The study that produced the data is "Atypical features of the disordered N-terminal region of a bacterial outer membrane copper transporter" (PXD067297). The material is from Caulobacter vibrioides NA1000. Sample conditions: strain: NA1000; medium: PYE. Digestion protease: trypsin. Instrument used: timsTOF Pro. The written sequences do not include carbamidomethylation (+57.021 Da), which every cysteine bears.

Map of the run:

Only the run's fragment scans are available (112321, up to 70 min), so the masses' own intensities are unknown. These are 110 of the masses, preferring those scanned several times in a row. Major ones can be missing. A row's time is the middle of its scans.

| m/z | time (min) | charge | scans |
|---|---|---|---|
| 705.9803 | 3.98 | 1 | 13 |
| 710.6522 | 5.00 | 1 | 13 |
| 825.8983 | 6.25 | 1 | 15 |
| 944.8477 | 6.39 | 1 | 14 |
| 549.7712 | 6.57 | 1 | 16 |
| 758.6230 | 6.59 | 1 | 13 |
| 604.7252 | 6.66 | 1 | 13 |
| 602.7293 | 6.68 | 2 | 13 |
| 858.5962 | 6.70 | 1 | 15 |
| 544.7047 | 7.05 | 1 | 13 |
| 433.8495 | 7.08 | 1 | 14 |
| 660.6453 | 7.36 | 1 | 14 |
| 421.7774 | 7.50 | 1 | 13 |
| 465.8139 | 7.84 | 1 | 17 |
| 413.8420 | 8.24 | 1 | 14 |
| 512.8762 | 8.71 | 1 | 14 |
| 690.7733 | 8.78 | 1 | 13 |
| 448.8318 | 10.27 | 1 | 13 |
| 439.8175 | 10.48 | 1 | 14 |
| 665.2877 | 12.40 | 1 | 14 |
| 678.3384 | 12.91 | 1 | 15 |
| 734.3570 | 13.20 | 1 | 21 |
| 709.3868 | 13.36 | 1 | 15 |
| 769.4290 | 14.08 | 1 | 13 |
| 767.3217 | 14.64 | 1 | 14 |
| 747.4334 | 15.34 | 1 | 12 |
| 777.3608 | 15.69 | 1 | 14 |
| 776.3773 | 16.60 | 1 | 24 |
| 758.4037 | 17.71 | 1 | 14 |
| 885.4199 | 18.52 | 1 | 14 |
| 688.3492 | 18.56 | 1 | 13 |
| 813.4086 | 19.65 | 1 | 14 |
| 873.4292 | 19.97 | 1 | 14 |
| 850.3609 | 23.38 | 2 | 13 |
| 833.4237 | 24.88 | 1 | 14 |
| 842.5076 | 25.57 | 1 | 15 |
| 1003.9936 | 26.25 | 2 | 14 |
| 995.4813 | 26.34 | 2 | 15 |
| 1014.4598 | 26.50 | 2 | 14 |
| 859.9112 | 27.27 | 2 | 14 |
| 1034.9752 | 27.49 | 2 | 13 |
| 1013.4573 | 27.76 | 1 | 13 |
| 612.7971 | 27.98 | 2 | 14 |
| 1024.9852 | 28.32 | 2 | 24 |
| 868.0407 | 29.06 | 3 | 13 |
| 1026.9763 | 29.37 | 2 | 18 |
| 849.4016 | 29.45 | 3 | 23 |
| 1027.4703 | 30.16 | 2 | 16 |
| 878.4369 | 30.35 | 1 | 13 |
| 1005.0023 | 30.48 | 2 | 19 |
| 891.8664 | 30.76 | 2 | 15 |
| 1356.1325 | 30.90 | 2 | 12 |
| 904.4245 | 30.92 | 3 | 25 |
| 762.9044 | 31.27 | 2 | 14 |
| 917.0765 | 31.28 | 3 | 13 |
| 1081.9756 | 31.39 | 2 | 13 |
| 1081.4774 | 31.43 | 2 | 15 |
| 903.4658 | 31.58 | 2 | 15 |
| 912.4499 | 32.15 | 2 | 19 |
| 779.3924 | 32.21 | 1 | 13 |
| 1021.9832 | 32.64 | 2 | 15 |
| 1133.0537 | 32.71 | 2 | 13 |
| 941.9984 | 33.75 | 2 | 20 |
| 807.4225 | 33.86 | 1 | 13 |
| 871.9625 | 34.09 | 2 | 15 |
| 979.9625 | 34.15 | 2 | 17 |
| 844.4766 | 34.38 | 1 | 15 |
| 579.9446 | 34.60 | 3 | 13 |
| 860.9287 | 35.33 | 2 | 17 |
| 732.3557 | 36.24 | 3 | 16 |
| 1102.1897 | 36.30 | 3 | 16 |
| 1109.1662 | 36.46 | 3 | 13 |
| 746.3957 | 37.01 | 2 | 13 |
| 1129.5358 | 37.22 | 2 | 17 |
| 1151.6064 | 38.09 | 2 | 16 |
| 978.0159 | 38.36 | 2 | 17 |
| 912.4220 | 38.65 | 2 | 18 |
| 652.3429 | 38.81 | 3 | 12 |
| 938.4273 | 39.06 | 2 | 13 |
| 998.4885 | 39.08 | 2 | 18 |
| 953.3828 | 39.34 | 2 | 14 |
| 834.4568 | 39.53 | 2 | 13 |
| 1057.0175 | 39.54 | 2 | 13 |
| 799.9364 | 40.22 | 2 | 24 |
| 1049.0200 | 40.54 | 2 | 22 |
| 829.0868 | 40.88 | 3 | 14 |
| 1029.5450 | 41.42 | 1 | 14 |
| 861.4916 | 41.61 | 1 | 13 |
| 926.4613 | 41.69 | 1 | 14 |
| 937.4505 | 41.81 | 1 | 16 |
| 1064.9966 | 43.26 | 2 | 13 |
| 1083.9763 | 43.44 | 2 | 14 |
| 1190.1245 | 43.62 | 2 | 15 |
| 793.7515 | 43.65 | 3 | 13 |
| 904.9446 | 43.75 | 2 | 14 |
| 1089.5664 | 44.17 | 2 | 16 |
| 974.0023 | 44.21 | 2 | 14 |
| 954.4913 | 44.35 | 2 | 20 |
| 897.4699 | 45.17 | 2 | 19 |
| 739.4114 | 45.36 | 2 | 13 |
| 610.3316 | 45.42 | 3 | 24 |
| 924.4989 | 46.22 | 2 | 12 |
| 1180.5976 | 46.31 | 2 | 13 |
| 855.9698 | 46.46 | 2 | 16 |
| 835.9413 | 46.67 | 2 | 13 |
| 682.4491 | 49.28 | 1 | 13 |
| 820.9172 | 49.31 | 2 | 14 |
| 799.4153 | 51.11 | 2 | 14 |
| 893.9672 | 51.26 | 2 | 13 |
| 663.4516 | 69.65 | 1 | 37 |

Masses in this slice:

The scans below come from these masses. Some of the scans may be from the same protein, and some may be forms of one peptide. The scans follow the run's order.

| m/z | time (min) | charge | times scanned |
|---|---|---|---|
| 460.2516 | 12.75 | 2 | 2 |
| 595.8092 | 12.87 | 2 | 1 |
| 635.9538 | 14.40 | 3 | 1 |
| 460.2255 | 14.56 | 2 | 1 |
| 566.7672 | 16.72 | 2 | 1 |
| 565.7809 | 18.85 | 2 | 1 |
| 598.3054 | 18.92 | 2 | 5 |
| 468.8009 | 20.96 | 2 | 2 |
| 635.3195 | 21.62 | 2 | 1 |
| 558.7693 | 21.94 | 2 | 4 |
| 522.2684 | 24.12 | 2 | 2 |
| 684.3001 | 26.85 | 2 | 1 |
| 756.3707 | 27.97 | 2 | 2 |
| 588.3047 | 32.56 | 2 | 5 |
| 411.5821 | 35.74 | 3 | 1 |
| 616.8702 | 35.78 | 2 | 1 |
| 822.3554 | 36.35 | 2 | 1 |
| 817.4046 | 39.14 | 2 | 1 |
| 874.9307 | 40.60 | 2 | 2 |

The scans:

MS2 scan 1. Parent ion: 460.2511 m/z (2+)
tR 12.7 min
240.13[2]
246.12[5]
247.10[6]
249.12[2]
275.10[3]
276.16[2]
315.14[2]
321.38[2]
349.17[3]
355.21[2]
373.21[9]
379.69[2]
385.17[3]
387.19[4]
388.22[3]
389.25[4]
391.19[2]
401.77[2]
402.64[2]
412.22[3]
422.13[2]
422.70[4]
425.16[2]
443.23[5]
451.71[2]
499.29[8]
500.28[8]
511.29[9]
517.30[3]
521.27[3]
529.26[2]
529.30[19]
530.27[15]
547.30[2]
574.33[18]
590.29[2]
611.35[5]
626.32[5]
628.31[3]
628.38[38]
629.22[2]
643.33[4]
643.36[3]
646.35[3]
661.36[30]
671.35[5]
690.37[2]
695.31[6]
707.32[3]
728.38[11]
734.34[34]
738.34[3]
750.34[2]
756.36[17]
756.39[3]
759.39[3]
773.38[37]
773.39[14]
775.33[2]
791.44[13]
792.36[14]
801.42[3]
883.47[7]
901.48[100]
Annotation: 276.16 -> y2; 373.21 -> y3; 529.30 -> y4; 628.38 -> y5; 791.44 -> y6; 391.19 -> b3; 547.30 -> b4; 773.39 -> b6; 611.35 -> y5-17; 275.10 -> b2-17; 530.27 -> b4-17; 756.36 -> b6-17
Leading candidate: QYVRPEK - 99%
From: Fumarate hydratase class II (fumC, Q9A6I5)

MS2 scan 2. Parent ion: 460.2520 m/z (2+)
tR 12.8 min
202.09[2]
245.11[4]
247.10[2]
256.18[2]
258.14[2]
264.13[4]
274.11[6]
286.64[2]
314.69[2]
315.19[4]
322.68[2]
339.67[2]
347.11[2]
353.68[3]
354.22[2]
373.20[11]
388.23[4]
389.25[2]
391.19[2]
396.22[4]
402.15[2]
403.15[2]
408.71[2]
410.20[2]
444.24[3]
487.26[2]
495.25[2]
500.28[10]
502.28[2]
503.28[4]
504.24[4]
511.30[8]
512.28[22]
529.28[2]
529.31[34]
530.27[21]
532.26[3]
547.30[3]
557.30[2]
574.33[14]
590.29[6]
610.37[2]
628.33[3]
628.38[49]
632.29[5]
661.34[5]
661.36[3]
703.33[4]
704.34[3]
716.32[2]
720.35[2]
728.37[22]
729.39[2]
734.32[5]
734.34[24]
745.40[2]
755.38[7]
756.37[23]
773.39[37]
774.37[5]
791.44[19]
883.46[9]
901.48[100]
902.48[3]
Same precursor as scan 1 and at about the same time. Recurring here: scan 1's b3, b4, b6, y3, y4, y5 and y6.
Annotation: 373.20 -> y3; 529.31 -> y4; 628.38 -> y5; 314.69 -> y5(2+); 791.44 -> y6; 396.22 -> y6(2+); 391.19 -> b3; 547.30 -> b4; 322.68 -> b5(2+); 773.39 -> b6; 511.30 -> y4-18; 512.28 -> y4-17; 610.37 -> y5-18; 274.11 -> b2-18; 529.28 -> b4-18; 530.27 -> b4-17; 755.38 -> b6-18; 756.37 -> b6-17; 264.13 -> a2; 745.40 -> a6; 256.18 -> internal-VR
Leading candidate: QYVRPEK - 99%
From: Fumarate hydratase class II (fumC, Q9A6I5)

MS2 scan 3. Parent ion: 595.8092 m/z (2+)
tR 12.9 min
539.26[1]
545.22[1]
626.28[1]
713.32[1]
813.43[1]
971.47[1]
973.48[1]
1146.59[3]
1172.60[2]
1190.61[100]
Annotation: 813.43 -> y7-17; 971.47 -> y9-17; 545.22 -> b6-18; 1190.61 -> parent
Leading candidate: TTGTSDVRPTR - 40%
From: tRNA pseudouridine synthase B (truB, P58063), if the peptide is right

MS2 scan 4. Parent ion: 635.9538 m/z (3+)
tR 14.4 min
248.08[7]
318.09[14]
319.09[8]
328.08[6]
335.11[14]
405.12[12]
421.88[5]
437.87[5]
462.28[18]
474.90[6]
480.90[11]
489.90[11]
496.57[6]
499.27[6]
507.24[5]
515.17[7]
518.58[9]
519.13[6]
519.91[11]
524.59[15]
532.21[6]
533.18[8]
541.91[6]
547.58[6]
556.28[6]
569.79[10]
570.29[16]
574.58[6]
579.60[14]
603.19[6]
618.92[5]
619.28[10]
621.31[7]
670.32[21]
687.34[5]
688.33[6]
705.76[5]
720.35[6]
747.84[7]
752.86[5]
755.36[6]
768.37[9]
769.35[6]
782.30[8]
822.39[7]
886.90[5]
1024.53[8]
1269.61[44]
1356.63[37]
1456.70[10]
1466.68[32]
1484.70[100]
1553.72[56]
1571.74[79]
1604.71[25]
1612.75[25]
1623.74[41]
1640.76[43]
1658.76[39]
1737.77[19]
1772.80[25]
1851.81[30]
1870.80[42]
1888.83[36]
Annotation: 248.08 -> y2; 335.11 -> y3; 462.28 -> b4; 1024.53 -> b9; 569.79 -> b10(2+); 1269.61 -> b11; 1356.63 -> b12; 1484.70 -> b13; 1571.74 -> b14; 1658.76 -> b15; 1772.80 -> b16; 886.90 -> b16(2+); 318.09 -> y3-17; 405.12 -> y4-17; 532.21 -> y5-18; 533.18 -> y5-17; 782.30 -> y14-18(2+); 670.32 -> b12-17(2+); 1466.68 -> b13-18; 1553.72 -> b14-18; 1640.76 -> b15-18; 1456.70 -> a13
Leading candidate: KPVHPNDHVNMSQSSND - 99%
From: Fumarate hydratase class II (fumC, Q9A6I5)

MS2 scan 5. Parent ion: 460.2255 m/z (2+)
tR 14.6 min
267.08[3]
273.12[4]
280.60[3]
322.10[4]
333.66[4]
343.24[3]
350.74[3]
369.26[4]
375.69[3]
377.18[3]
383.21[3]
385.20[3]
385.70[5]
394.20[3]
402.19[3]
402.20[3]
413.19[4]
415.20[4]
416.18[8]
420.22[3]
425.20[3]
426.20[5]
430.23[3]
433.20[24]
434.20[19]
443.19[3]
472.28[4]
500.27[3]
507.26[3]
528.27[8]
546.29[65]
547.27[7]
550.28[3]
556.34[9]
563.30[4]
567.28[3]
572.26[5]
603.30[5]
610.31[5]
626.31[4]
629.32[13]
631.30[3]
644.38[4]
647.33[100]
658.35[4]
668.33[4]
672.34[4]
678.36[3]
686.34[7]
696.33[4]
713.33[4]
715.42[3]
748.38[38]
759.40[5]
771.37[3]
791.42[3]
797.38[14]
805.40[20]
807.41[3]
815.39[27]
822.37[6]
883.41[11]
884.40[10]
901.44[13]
Annotation: 433.20 -> y3; 546.29 -> y4; 647.33 -> y5; 748.38 -> y6; 805.40 -> y7; 273.12 -> b3; 415.20 -> y3-18; 416.18 -> y3-17; 528.27 -> y4-18; 629.32 -> y5-18; 394.20 -> y7-18(2+)
Leading candidate: NGTTLREE - 99%
From: Fumarate hydratase class II (fumC, Q9A6I5)

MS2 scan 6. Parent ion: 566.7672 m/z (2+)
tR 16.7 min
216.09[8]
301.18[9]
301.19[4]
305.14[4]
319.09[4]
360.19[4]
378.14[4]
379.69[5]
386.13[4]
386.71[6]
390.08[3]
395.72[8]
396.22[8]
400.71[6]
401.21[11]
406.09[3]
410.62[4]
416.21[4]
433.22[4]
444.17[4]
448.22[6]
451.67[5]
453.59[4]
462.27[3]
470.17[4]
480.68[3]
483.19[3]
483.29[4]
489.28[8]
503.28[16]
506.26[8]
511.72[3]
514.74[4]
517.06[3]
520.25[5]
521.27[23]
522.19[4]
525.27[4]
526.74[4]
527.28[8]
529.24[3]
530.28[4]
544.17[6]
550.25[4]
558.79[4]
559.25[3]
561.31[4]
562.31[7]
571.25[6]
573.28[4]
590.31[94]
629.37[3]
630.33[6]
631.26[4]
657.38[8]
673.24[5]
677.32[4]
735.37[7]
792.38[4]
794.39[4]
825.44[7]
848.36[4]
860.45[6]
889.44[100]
Annotation: 301.18 -> y3; 448.22 -> y4; 561.31 -> y5; 735.37 -> y7; 792.38 -> y8; 889.44 -> y9; 630.33 -> y6-18; 825.44 -> y9-64; 216.09 -> a2
Leading candidate: NEPGSSIM[Oxidation]PGK - 99%
From: Fumarate hydratase class II (fumC, Q9A6I5)

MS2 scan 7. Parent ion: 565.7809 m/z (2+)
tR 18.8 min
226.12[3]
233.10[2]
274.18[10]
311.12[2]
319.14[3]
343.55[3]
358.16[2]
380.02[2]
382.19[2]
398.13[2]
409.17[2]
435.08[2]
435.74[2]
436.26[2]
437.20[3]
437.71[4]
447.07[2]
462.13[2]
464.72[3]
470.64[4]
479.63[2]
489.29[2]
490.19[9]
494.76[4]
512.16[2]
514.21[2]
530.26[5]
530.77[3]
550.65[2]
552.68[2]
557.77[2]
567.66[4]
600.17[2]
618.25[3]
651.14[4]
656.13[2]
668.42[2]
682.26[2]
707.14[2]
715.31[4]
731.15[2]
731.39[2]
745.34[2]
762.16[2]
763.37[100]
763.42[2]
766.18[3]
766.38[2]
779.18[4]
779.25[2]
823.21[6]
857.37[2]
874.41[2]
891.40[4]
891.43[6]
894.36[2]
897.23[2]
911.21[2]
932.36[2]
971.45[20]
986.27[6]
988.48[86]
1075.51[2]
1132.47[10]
Annotation: 274.18 -> y2; 763.37 -> y6; 382.19 -> y6(2+); 891.43 -> y7; 988.48 -> y8; 530.26 -> y9(2+); 857.37 -> b8; 874.41 -> y7-17; 437.71 -> y7-17(2+); 971.45 -> y8-17; 490.19 -> internal-PYND; 715.31 -> internal-PQPYND
Leading candidate: AAPQPYNDVR - 99%
From: Uncharacterized protein (CCNA_02436, A0A0H3CC34)

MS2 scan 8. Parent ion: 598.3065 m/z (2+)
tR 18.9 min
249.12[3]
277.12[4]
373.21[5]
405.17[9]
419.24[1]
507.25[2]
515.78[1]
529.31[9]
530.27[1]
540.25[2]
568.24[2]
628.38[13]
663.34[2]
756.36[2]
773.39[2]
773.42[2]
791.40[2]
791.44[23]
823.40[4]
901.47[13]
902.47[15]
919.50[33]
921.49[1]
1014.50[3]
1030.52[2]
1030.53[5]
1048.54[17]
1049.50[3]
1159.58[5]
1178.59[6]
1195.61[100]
Against scan 2, this peptide measures about 276.11 Da heavier. The peaks in common include that scan's y3, y4, y5 and y6. Moved by the same mass: that scan's b4 to 823.40 (b6 here), b6 to 1049.50 (b8 here).
Annotation: 373.21 -> y3; 529.31 -> y4; 628.38 -> y5; 791.44 -> y6; 919.50 -> y7; 1048.54 -> y8; 277.12 -> b2; 405.17 -> b3; 568.24 -> b4; 823.40 -> b6; 1049.50 -> b8; 773.42 -> y6-18; 901.47 -> y7-18; 902.47 -> y7-17; 1030.53 -> y8-18; 515.78 -> y8-18(2+); 249.12 -> a2; 540.25 -> a4; 1195.61 -> parent; 419.24 -> internal-YVR
Leading candidate: FEQYVRPEK - 99%
From: Fumarate hydratase class II (fumC, Q9A6I5)

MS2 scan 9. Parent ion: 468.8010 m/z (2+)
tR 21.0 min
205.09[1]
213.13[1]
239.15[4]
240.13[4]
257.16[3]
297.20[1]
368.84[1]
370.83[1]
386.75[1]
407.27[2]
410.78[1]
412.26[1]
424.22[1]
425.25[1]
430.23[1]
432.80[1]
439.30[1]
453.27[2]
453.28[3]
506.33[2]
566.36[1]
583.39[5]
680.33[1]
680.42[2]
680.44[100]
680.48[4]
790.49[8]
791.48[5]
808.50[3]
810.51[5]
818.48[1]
Annotation: 583.39 -> y5; 680.44 -> y6; 808.50 -> y7; 453.28 -> y4-17; 566.36 -> y5-17; 791.48 -> y7-17; 239.15 -> b2-18; 240.13 -> b2-17; 407.27 -> internal-PLPV; 506.33 -> internal-PLPVV
Leading candidate: KQPLPVVR - 85%
From: Fumarate hydratase class II (fumC, Q9A6I5)

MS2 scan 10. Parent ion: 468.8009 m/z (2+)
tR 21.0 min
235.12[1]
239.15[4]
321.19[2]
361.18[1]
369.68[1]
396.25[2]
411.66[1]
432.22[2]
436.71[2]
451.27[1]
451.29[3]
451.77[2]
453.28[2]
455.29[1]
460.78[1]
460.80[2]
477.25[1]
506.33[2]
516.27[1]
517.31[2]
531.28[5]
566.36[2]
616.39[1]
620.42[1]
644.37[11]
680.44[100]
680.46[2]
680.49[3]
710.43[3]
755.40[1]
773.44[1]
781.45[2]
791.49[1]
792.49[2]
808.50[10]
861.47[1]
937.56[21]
Annotation: no ion series assigned
Leading candidate: no reliable match

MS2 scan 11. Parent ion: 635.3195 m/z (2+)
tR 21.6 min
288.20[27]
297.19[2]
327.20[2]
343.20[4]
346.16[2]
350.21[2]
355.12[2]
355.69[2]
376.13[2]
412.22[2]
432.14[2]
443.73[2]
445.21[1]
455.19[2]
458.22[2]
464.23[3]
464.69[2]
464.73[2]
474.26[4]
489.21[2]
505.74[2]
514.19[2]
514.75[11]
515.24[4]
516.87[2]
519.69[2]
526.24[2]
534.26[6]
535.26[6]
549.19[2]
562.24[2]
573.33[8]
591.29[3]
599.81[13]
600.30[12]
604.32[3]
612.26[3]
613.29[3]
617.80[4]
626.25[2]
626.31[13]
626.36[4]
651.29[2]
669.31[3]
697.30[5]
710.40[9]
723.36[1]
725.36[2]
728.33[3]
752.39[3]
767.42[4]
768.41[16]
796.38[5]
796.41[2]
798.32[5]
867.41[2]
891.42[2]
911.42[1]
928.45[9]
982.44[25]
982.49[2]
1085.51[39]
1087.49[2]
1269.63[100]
Annotation: 288.20 -> y2; 474.26 -> y4; 573.33 -> y5; 710.40 -> y6; 355.69 -> y6(2+); 767.42 -> y7; 464.23 -> y8(2+); 514.75 -> y9(2+); 1085.51 -> y10; 599.81 -> y11(2+); 343.20 -> b4; 697.30 -> b7; 796.38 -> b8; 867.41 -> b9; 982.44 -> b10; 505.74 -> y9-18(2+); 534.26 -> y10-18(2+); 591.29 -> y11-17(2+); 669.31 -> a7; 626.31 -> parent-18(2+); 1269.63 -> parent; 355.12 -> internal-CGH; 376.13 -> internal-GTCG
Leading candidate: ALGTCGHVADLR - 99%
From: tRNA pseudouridine synthase B (truB, P58063)

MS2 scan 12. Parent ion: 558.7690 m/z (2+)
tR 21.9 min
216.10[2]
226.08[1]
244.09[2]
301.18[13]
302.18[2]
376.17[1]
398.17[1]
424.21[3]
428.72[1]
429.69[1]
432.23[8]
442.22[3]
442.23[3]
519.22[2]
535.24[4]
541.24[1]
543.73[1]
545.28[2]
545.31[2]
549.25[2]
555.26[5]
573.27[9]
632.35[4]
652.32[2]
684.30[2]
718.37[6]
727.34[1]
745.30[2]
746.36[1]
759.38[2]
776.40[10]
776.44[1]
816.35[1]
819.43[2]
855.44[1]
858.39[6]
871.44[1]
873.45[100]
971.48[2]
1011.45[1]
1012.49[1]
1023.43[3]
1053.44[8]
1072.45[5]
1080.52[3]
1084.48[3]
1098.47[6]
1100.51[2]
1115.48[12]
Against scan 6, this peptide measures about 16.00 Da lighter. Recurring here: that scan's y3. Shifted by that mass: that scan's y4 to 432.23, y5 to 545.31, y8 to 776.40, y9 to 873.45.
Annotation: 301.18 -> y3; 432.23 -> y4; 545.31 -> y5; 632.35 -> y6; 776.40 -> y8; 873.45 -> y9; 244.09 -> b2; 398.17 -> b4; 816.35 -> b8; 759.38 -> y8-17; 855.44 -> y9-18; 226.08 -> b2-18; 216.10 -> a2; 442.23 -> internal-PGSSI; 573.27 -> internal-PGSSIM
Leading candidate: NEPGSSIMPGK - 99%
From: Fumarate hydratase class II (fumC, Q9A6I5)

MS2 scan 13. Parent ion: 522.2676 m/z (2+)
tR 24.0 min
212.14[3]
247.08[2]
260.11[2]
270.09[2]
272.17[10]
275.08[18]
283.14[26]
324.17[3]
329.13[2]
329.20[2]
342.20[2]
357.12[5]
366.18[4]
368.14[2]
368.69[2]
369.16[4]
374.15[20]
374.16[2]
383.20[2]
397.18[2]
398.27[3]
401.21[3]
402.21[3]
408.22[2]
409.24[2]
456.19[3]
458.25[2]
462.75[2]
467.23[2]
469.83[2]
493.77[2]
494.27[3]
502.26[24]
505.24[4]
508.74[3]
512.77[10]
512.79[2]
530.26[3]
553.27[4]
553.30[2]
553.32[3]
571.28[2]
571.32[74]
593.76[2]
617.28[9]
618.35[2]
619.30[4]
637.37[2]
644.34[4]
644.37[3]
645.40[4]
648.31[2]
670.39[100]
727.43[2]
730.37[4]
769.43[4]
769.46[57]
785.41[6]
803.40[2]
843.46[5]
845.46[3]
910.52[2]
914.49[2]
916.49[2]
Annotation: 272.17 -> y2; 401.21 -> y3; 571.32 -> y5; 670.39 -> y6; 769.46 -> y7; 275.08 -> b2; 374.15 -> b3; 383.20 -> y3-18; 553.30 -> y5-18; 357.12 -> b3-17; 456.19 -> b4-17; 247.08 -> a2; 260.11 -> internal-CV
Leading candidate: NCVVGIEPR - 98%
From: Fumarate hydratase class II (fumC, Q9A6I5)

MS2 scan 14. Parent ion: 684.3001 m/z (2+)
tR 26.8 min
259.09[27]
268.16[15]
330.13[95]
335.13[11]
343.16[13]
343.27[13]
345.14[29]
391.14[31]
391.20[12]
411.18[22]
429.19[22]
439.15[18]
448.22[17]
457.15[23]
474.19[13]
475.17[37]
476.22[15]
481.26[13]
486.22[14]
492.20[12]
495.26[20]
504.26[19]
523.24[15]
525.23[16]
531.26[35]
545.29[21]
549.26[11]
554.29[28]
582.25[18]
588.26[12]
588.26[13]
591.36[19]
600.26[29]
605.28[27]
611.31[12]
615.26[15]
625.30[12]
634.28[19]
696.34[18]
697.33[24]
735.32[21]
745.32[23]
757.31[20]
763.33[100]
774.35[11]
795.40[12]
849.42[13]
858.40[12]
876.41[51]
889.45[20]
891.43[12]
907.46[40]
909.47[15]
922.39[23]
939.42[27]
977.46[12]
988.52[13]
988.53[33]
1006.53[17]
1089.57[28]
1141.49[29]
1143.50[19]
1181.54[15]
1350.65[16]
Annotation: 391.14 -> y3; 492.20 -> y4; 605.28 -> y5; 939.42 -> y9; 259.09 -> b2; 330.13 -> b3; 429.19 -> b4; 486.22 -> b5; 600.26 -> b7; 763.33 -> b8; 876.41 -> b9; 977.46 -> b10; 474.19 -> y4-18; 475.17 -> y4-17; 588.26 -> y5-17; 922.39 -> y9-17; 411.18 -> b4-18; 525.23 -> b6-18; 582.25 -> b7-18; 745.32 -> b8-18; 858.40 -> b9-18; 735.32 -> a8; 345.14 -> internal-TNE; 391.20 -> internal-GGYL
Leading candidate: EEAVGGGYLTNEE - 99%
From: Fumarate hydratase class II (fumC, Q9A6I5)

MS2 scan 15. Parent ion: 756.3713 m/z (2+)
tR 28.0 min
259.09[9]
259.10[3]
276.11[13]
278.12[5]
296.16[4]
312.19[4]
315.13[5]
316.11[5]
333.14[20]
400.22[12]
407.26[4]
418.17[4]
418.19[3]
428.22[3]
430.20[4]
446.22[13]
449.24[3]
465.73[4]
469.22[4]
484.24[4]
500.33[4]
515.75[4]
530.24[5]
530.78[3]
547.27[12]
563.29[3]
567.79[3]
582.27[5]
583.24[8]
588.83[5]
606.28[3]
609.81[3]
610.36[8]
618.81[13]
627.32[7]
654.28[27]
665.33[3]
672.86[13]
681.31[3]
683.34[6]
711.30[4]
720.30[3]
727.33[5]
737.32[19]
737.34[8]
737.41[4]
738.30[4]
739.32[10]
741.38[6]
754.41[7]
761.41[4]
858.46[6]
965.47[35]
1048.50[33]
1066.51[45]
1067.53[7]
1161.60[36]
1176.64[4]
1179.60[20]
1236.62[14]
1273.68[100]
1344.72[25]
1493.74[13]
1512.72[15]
Annotation: 276.11 -> y2; 333.14 -> y3; 446.22 -> y4; 547.27 -> y5; 858.46 -> y8; 583.24 -> b5; 654.28 -> b6; 965.47 -> b9; 1066.51 -> b10; 1179.60 -> b11; 1236.62 -> b12; 618.81 -> b12(2+); 259.09 -> y2-17; 315.13 -> y3-18; 316.11 -> y3-17; 530.24 -> y5-17; 737.32 -> b7-18; 738.30 -> b7-17; 1048.50 -> b10-18; 1161.60 -> b11-18; 609.81 -> b12-18(2+); 312.19 -> internal-TPL; 400.22 -> internal-TLGQ; 610.36 -> internal-PLTLGQ
Leading candidate: THTQDATPLTLGQE - 90%
From: Fumarate hydratase class II (fumC, Q9A6I5)

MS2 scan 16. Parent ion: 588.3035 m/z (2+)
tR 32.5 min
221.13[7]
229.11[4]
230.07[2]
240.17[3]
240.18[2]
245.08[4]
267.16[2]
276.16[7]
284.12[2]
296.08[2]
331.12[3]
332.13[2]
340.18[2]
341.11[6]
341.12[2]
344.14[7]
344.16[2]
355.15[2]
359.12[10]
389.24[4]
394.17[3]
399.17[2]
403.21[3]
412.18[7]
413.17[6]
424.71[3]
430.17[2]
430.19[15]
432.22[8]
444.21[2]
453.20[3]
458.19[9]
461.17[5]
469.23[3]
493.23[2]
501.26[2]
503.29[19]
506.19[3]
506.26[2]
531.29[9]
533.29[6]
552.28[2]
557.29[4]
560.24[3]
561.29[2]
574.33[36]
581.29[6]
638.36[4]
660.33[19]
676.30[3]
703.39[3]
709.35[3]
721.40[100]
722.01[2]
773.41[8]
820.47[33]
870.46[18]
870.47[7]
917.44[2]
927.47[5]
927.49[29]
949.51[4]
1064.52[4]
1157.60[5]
Annotation: 432.22 -> y4; 531.29 -> y5; 660.33 -> y6; 773.41 -> y7; 870.47 -> y8; 927.49 -> y9; 344.16 -> y3-17; 221.13 -> a2
Leading candidate: TFGPIEVAADR - 99%
From: Fumarate hydratase class II (fumC, Q9A6I5)

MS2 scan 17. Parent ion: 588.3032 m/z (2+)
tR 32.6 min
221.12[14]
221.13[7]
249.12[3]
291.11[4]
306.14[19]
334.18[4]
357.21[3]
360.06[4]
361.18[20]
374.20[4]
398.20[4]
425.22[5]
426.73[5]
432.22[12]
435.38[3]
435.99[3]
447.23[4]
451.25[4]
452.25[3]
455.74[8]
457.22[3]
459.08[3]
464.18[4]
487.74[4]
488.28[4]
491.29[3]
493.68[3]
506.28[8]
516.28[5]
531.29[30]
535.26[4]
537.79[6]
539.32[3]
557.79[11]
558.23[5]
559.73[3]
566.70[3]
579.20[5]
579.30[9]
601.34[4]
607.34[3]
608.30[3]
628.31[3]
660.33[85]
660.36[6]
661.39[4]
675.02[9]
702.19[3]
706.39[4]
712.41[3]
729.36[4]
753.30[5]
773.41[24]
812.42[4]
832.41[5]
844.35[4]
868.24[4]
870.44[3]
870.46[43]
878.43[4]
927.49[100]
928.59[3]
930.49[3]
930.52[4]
The same precursor as scan 16 and at about the same time. Shared peaks include that scan's y4, y5, y6, y7, y8 and y9.
Annotation: 361.18 -> y3; 432.22 -> y4; 531.29 -> y5; 660.33 -> y6; 773.41 -> y7; 870.46 -> y8; 927.49 -> y9; 537.79 -> y10(2+); 249.12 -> b2; 306.14 -> b3; 516.28 -> b5; 426.73 -> y8-18(2+); 455.74 -> y9-17(2+); 221.13 -> a2; 488.28 -> a5; 579.30 -> parent-18(2+)
Leading candidate: TFGPIEVAADR - 99%
From: Fumarate hydratase class II (fumC, Q9A6I5)

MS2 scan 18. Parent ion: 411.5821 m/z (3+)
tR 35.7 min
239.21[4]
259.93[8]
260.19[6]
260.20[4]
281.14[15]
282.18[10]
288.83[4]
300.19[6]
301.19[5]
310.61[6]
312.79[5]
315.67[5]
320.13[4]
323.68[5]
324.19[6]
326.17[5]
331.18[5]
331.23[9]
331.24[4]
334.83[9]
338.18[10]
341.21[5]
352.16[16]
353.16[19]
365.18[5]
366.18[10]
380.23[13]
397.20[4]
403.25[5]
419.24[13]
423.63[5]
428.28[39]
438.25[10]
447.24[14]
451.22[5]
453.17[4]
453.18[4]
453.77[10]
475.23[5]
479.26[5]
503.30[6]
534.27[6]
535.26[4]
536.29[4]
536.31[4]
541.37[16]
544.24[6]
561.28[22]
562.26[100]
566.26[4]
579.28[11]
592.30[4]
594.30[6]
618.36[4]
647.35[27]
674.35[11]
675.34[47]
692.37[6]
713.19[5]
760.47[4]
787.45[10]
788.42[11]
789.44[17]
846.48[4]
Annotation: 260.19 -> y2; 331.23 -> y3; 428.28 -> y4; 541.37 -> y5; 453.77 -> y8(2+); 503.30 -> y9(2+); 579.28 -> b5; 692.37 -> b6; 447.24 -> b4-17; 561.28 -> b5-18; 562.26 -> b5-17; 281.14 -> b5-18(2+); 674.35 -> b6-18; 675.34 -> b6-17; 787.45 -> b7-18; 788.42 -> b7-17; 366.18 -> internal-HDL; 451.22 -> internal-VVHD
Leading candidate: QVVHDLLPALK - 50%; or QVVHDLIPALK - 50%
From: Fumarate hydratase class II (fumC, Q9A6I5)

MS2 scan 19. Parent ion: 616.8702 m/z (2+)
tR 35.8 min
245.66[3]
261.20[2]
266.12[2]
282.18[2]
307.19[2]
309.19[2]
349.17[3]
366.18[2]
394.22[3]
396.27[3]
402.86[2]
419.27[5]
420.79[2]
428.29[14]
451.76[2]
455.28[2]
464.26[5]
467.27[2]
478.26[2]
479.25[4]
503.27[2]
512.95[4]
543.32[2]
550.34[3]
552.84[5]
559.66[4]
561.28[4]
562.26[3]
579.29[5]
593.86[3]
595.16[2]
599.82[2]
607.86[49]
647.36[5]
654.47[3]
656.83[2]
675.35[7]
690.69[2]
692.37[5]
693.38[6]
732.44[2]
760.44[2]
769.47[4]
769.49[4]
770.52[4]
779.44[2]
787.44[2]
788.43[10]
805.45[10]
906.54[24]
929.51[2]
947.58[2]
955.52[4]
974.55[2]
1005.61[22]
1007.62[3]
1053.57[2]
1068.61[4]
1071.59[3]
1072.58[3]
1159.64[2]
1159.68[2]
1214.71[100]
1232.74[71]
Annotation: 428.29 -> y4; 906.54 -> y8; 1005.61 -> y9; 552.84 -> y10(2+); 464.26 -> b4; 579.29 -> b5; 692.37 -> b6; 805.45 -> b7; 451.76 -> b8(2+); 309.19 -> b3-18; 561.28 -> b5-18; 562.26 -> b5-17; 675.35 -> b6-17; 787.44 -> b7-18; 788.43 -> b7-17; 394.22 -> b7-18(2+); 955.52 -> b9-18; 478.26 -> b9-18(2+); 1068.61 -> b10-18; 607.86 -> parent-18(2+); 1232.74 -> parent; 282.18 -> internal-LPA; 366.18 -> internal-HDL
Leading candidate: QVVHDLLPALK - 50%; or QVVHDLIPALK - 50%
From: Fumarate hydratase class II (fumC, Q9A6I5)

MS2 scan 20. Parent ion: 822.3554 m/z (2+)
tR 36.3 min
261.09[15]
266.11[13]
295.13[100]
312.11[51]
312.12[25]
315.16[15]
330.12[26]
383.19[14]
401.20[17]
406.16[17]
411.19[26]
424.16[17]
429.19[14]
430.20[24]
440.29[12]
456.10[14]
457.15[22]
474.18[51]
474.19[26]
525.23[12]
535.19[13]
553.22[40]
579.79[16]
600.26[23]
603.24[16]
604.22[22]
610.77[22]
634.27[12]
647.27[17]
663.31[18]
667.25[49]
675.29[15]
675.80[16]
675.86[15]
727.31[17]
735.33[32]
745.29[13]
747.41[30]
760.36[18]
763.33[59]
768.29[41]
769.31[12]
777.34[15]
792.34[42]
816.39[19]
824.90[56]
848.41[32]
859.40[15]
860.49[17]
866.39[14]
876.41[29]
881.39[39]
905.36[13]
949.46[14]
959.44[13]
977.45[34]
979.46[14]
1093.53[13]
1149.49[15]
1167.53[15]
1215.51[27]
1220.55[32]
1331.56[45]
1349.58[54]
Against scan 14, this peptide measures about 276.11 Da heavier. Shared peaks include that scan's b4, b7, b8, b9 and b10. Shifted by that mass: that scan's y3 to 667.25 (y5 here), y4 to 768.29 (y6 here), y5 to 881.39 (y7 here), y9 to 1215.51 (y11 here).
Annotation: 295.13 -> y2; 424.16 -> y3; 553.22 -> y4; 667.25 -> y5; 768.29 -> y6; 881.39 -> y7; 1215.51 -> y11; 429.19 -> b4; 600.26 -> b7; 763.33 -> b8; 876.41 -> b9; 977.45 -> b10; 1220.55 -> b12; 1349.58 -> b13; 406.16 -> y3-18; 312.12 -> b3-18; 411.19 -> b4-18; 525.23 -> b6-18; 959.44 -> b10-18; 1331.56 -> b13-18; 735.33 -> a8; 848.41 -> a9; 949.46 -> a10; 474.18 -> internal-TNEE
Leading candidate: EEAVGGGYLTNEEFE - 99%
From: Fumarate hydratase class II (fumC, Q9A6I5)

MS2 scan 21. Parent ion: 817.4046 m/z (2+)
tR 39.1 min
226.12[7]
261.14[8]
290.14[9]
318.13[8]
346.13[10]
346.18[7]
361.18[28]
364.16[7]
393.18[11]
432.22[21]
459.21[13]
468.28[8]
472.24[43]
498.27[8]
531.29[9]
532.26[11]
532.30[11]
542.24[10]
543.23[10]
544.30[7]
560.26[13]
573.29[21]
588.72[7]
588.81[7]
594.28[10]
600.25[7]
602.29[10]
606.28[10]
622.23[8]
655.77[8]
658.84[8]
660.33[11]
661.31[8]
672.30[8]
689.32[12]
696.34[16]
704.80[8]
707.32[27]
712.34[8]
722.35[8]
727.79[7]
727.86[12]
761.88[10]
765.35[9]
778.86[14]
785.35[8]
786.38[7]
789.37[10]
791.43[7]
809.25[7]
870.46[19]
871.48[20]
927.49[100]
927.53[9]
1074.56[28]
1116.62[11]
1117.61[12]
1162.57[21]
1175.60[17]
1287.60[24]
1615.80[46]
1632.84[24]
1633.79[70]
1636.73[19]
Relative to scan 16, the neutral mass is about 458.20 Da heavier. Recurring here: scan 16's y4, y5, y6, y8 and y9.
Annotation: 290.14 -> y2; 361.18 -> y3; 432.22 -> y4; 531.29 -> y5; 660.33 -> y6; 870.46 -> y8; 927.49 -> y9; 1074.56 -> y10; 1175.60 -> y11; 696.34 -> y13(2+); 459.21 -> b4; 560.26 -> b5; 707.32 -> b6; 542.24 -> b5-18; 689.32 -> b6-18; 532.26 -> a5; 1633.79 -> parent
Leading candidate: IETDTFGPIEVAADR - 99%
From: Fumarate hydratase class II (fumC, Q9A6I5)

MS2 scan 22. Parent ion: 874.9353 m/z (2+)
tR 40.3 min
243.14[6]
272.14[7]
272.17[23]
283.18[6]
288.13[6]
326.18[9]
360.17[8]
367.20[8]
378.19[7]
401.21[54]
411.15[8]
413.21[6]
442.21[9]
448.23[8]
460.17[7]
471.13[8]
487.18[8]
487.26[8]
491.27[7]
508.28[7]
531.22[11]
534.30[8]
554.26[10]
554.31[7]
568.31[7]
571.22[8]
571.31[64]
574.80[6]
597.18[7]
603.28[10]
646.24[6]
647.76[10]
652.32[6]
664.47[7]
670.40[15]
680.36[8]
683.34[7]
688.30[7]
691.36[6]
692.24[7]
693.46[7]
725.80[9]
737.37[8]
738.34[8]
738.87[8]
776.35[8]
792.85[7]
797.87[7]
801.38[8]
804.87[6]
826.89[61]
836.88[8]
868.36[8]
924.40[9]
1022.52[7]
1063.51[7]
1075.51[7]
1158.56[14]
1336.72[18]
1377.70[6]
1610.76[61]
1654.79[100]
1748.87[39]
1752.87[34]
Relative to scan 13, the neutral mass is about 705.34 Da heavier. Shared peaks include scan 13's y2, y3, y5 and y6.
Annotation: 272.17 -> y2; 401.21 -> y3; 571.31 -> y5; 670.40 -> y6; 1158.56 -> y10; 738.34 -> y13-18(2+); 1748.87 -> parent
Leading candidate: AAISFTDNCVVGIEPR - 75%
From: Fumarate hydratase class II (fumC, Q9A6I5), if the peptide is right

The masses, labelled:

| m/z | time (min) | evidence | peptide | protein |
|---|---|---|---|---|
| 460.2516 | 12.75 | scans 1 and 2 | QYVRPEK | fumC |
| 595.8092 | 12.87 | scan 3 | TTGTSDVRPTR (only a guess) | truB, if the peptide is right |
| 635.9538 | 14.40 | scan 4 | KPVHPNDHVNMSQSSND | fumC |
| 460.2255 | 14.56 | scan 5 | NGTTLREE | fumC |
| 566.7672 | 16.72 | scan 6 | NEPGSSIM[Oxidation]PGK | fumC |
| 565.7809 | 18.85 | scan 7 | AAPQPYNDVR | Uncharacterized protein (A0A0H3CC34) |
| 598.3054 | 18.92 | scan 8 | FEQYVRPEK | fumC |
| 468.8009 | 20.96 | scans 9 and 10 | KQPLPVVR | fumC |
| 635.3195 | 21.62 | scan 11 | ALGTCGHVADLR | truB |
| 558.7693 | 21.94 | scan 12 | NEPGSSIMPGK | fumC |
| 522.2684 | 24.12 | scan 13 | NCVVGIEPR | fumC |
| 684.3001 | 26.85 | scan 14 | EEAVGGGYLTNEE | fumC |
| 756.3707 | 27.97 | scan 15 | THTQDATPLTLGQE | fumC |
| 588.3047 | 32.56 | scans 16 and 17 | TFGPIEVAADR | fumC |
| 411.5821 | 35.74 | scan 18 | QVVHDLLPALK (I or L uncertain) | fumC |
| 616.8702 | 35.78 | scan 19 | QVVHDLLPALK (I or L uncertain) | fumC |
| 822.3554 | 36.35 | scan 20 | EEAVGGGYLTNEEFE | fumC |
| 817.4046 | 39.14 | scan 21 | IETDTFGPIEVAADR | fumC |
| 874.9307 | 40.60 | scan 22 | AAISFTDNCVVGIEPR (uncertain) | fumC, if the peptide is right |

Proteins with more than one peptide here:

- Scans 1, 2, 4, 5, 6, 8, 9, 12, 13, 14, 15, 16, 17, 18, 19, 20 and 21: 13 peptides of Fumarate hydratase class II (fumC, Q9A6I5). These scans cover residues 6-20, 39-46, 126-142, 155-165, 187-200, 314-324, 386-394 and 431-458 of its 463 residues. Scan 22 may belong here too.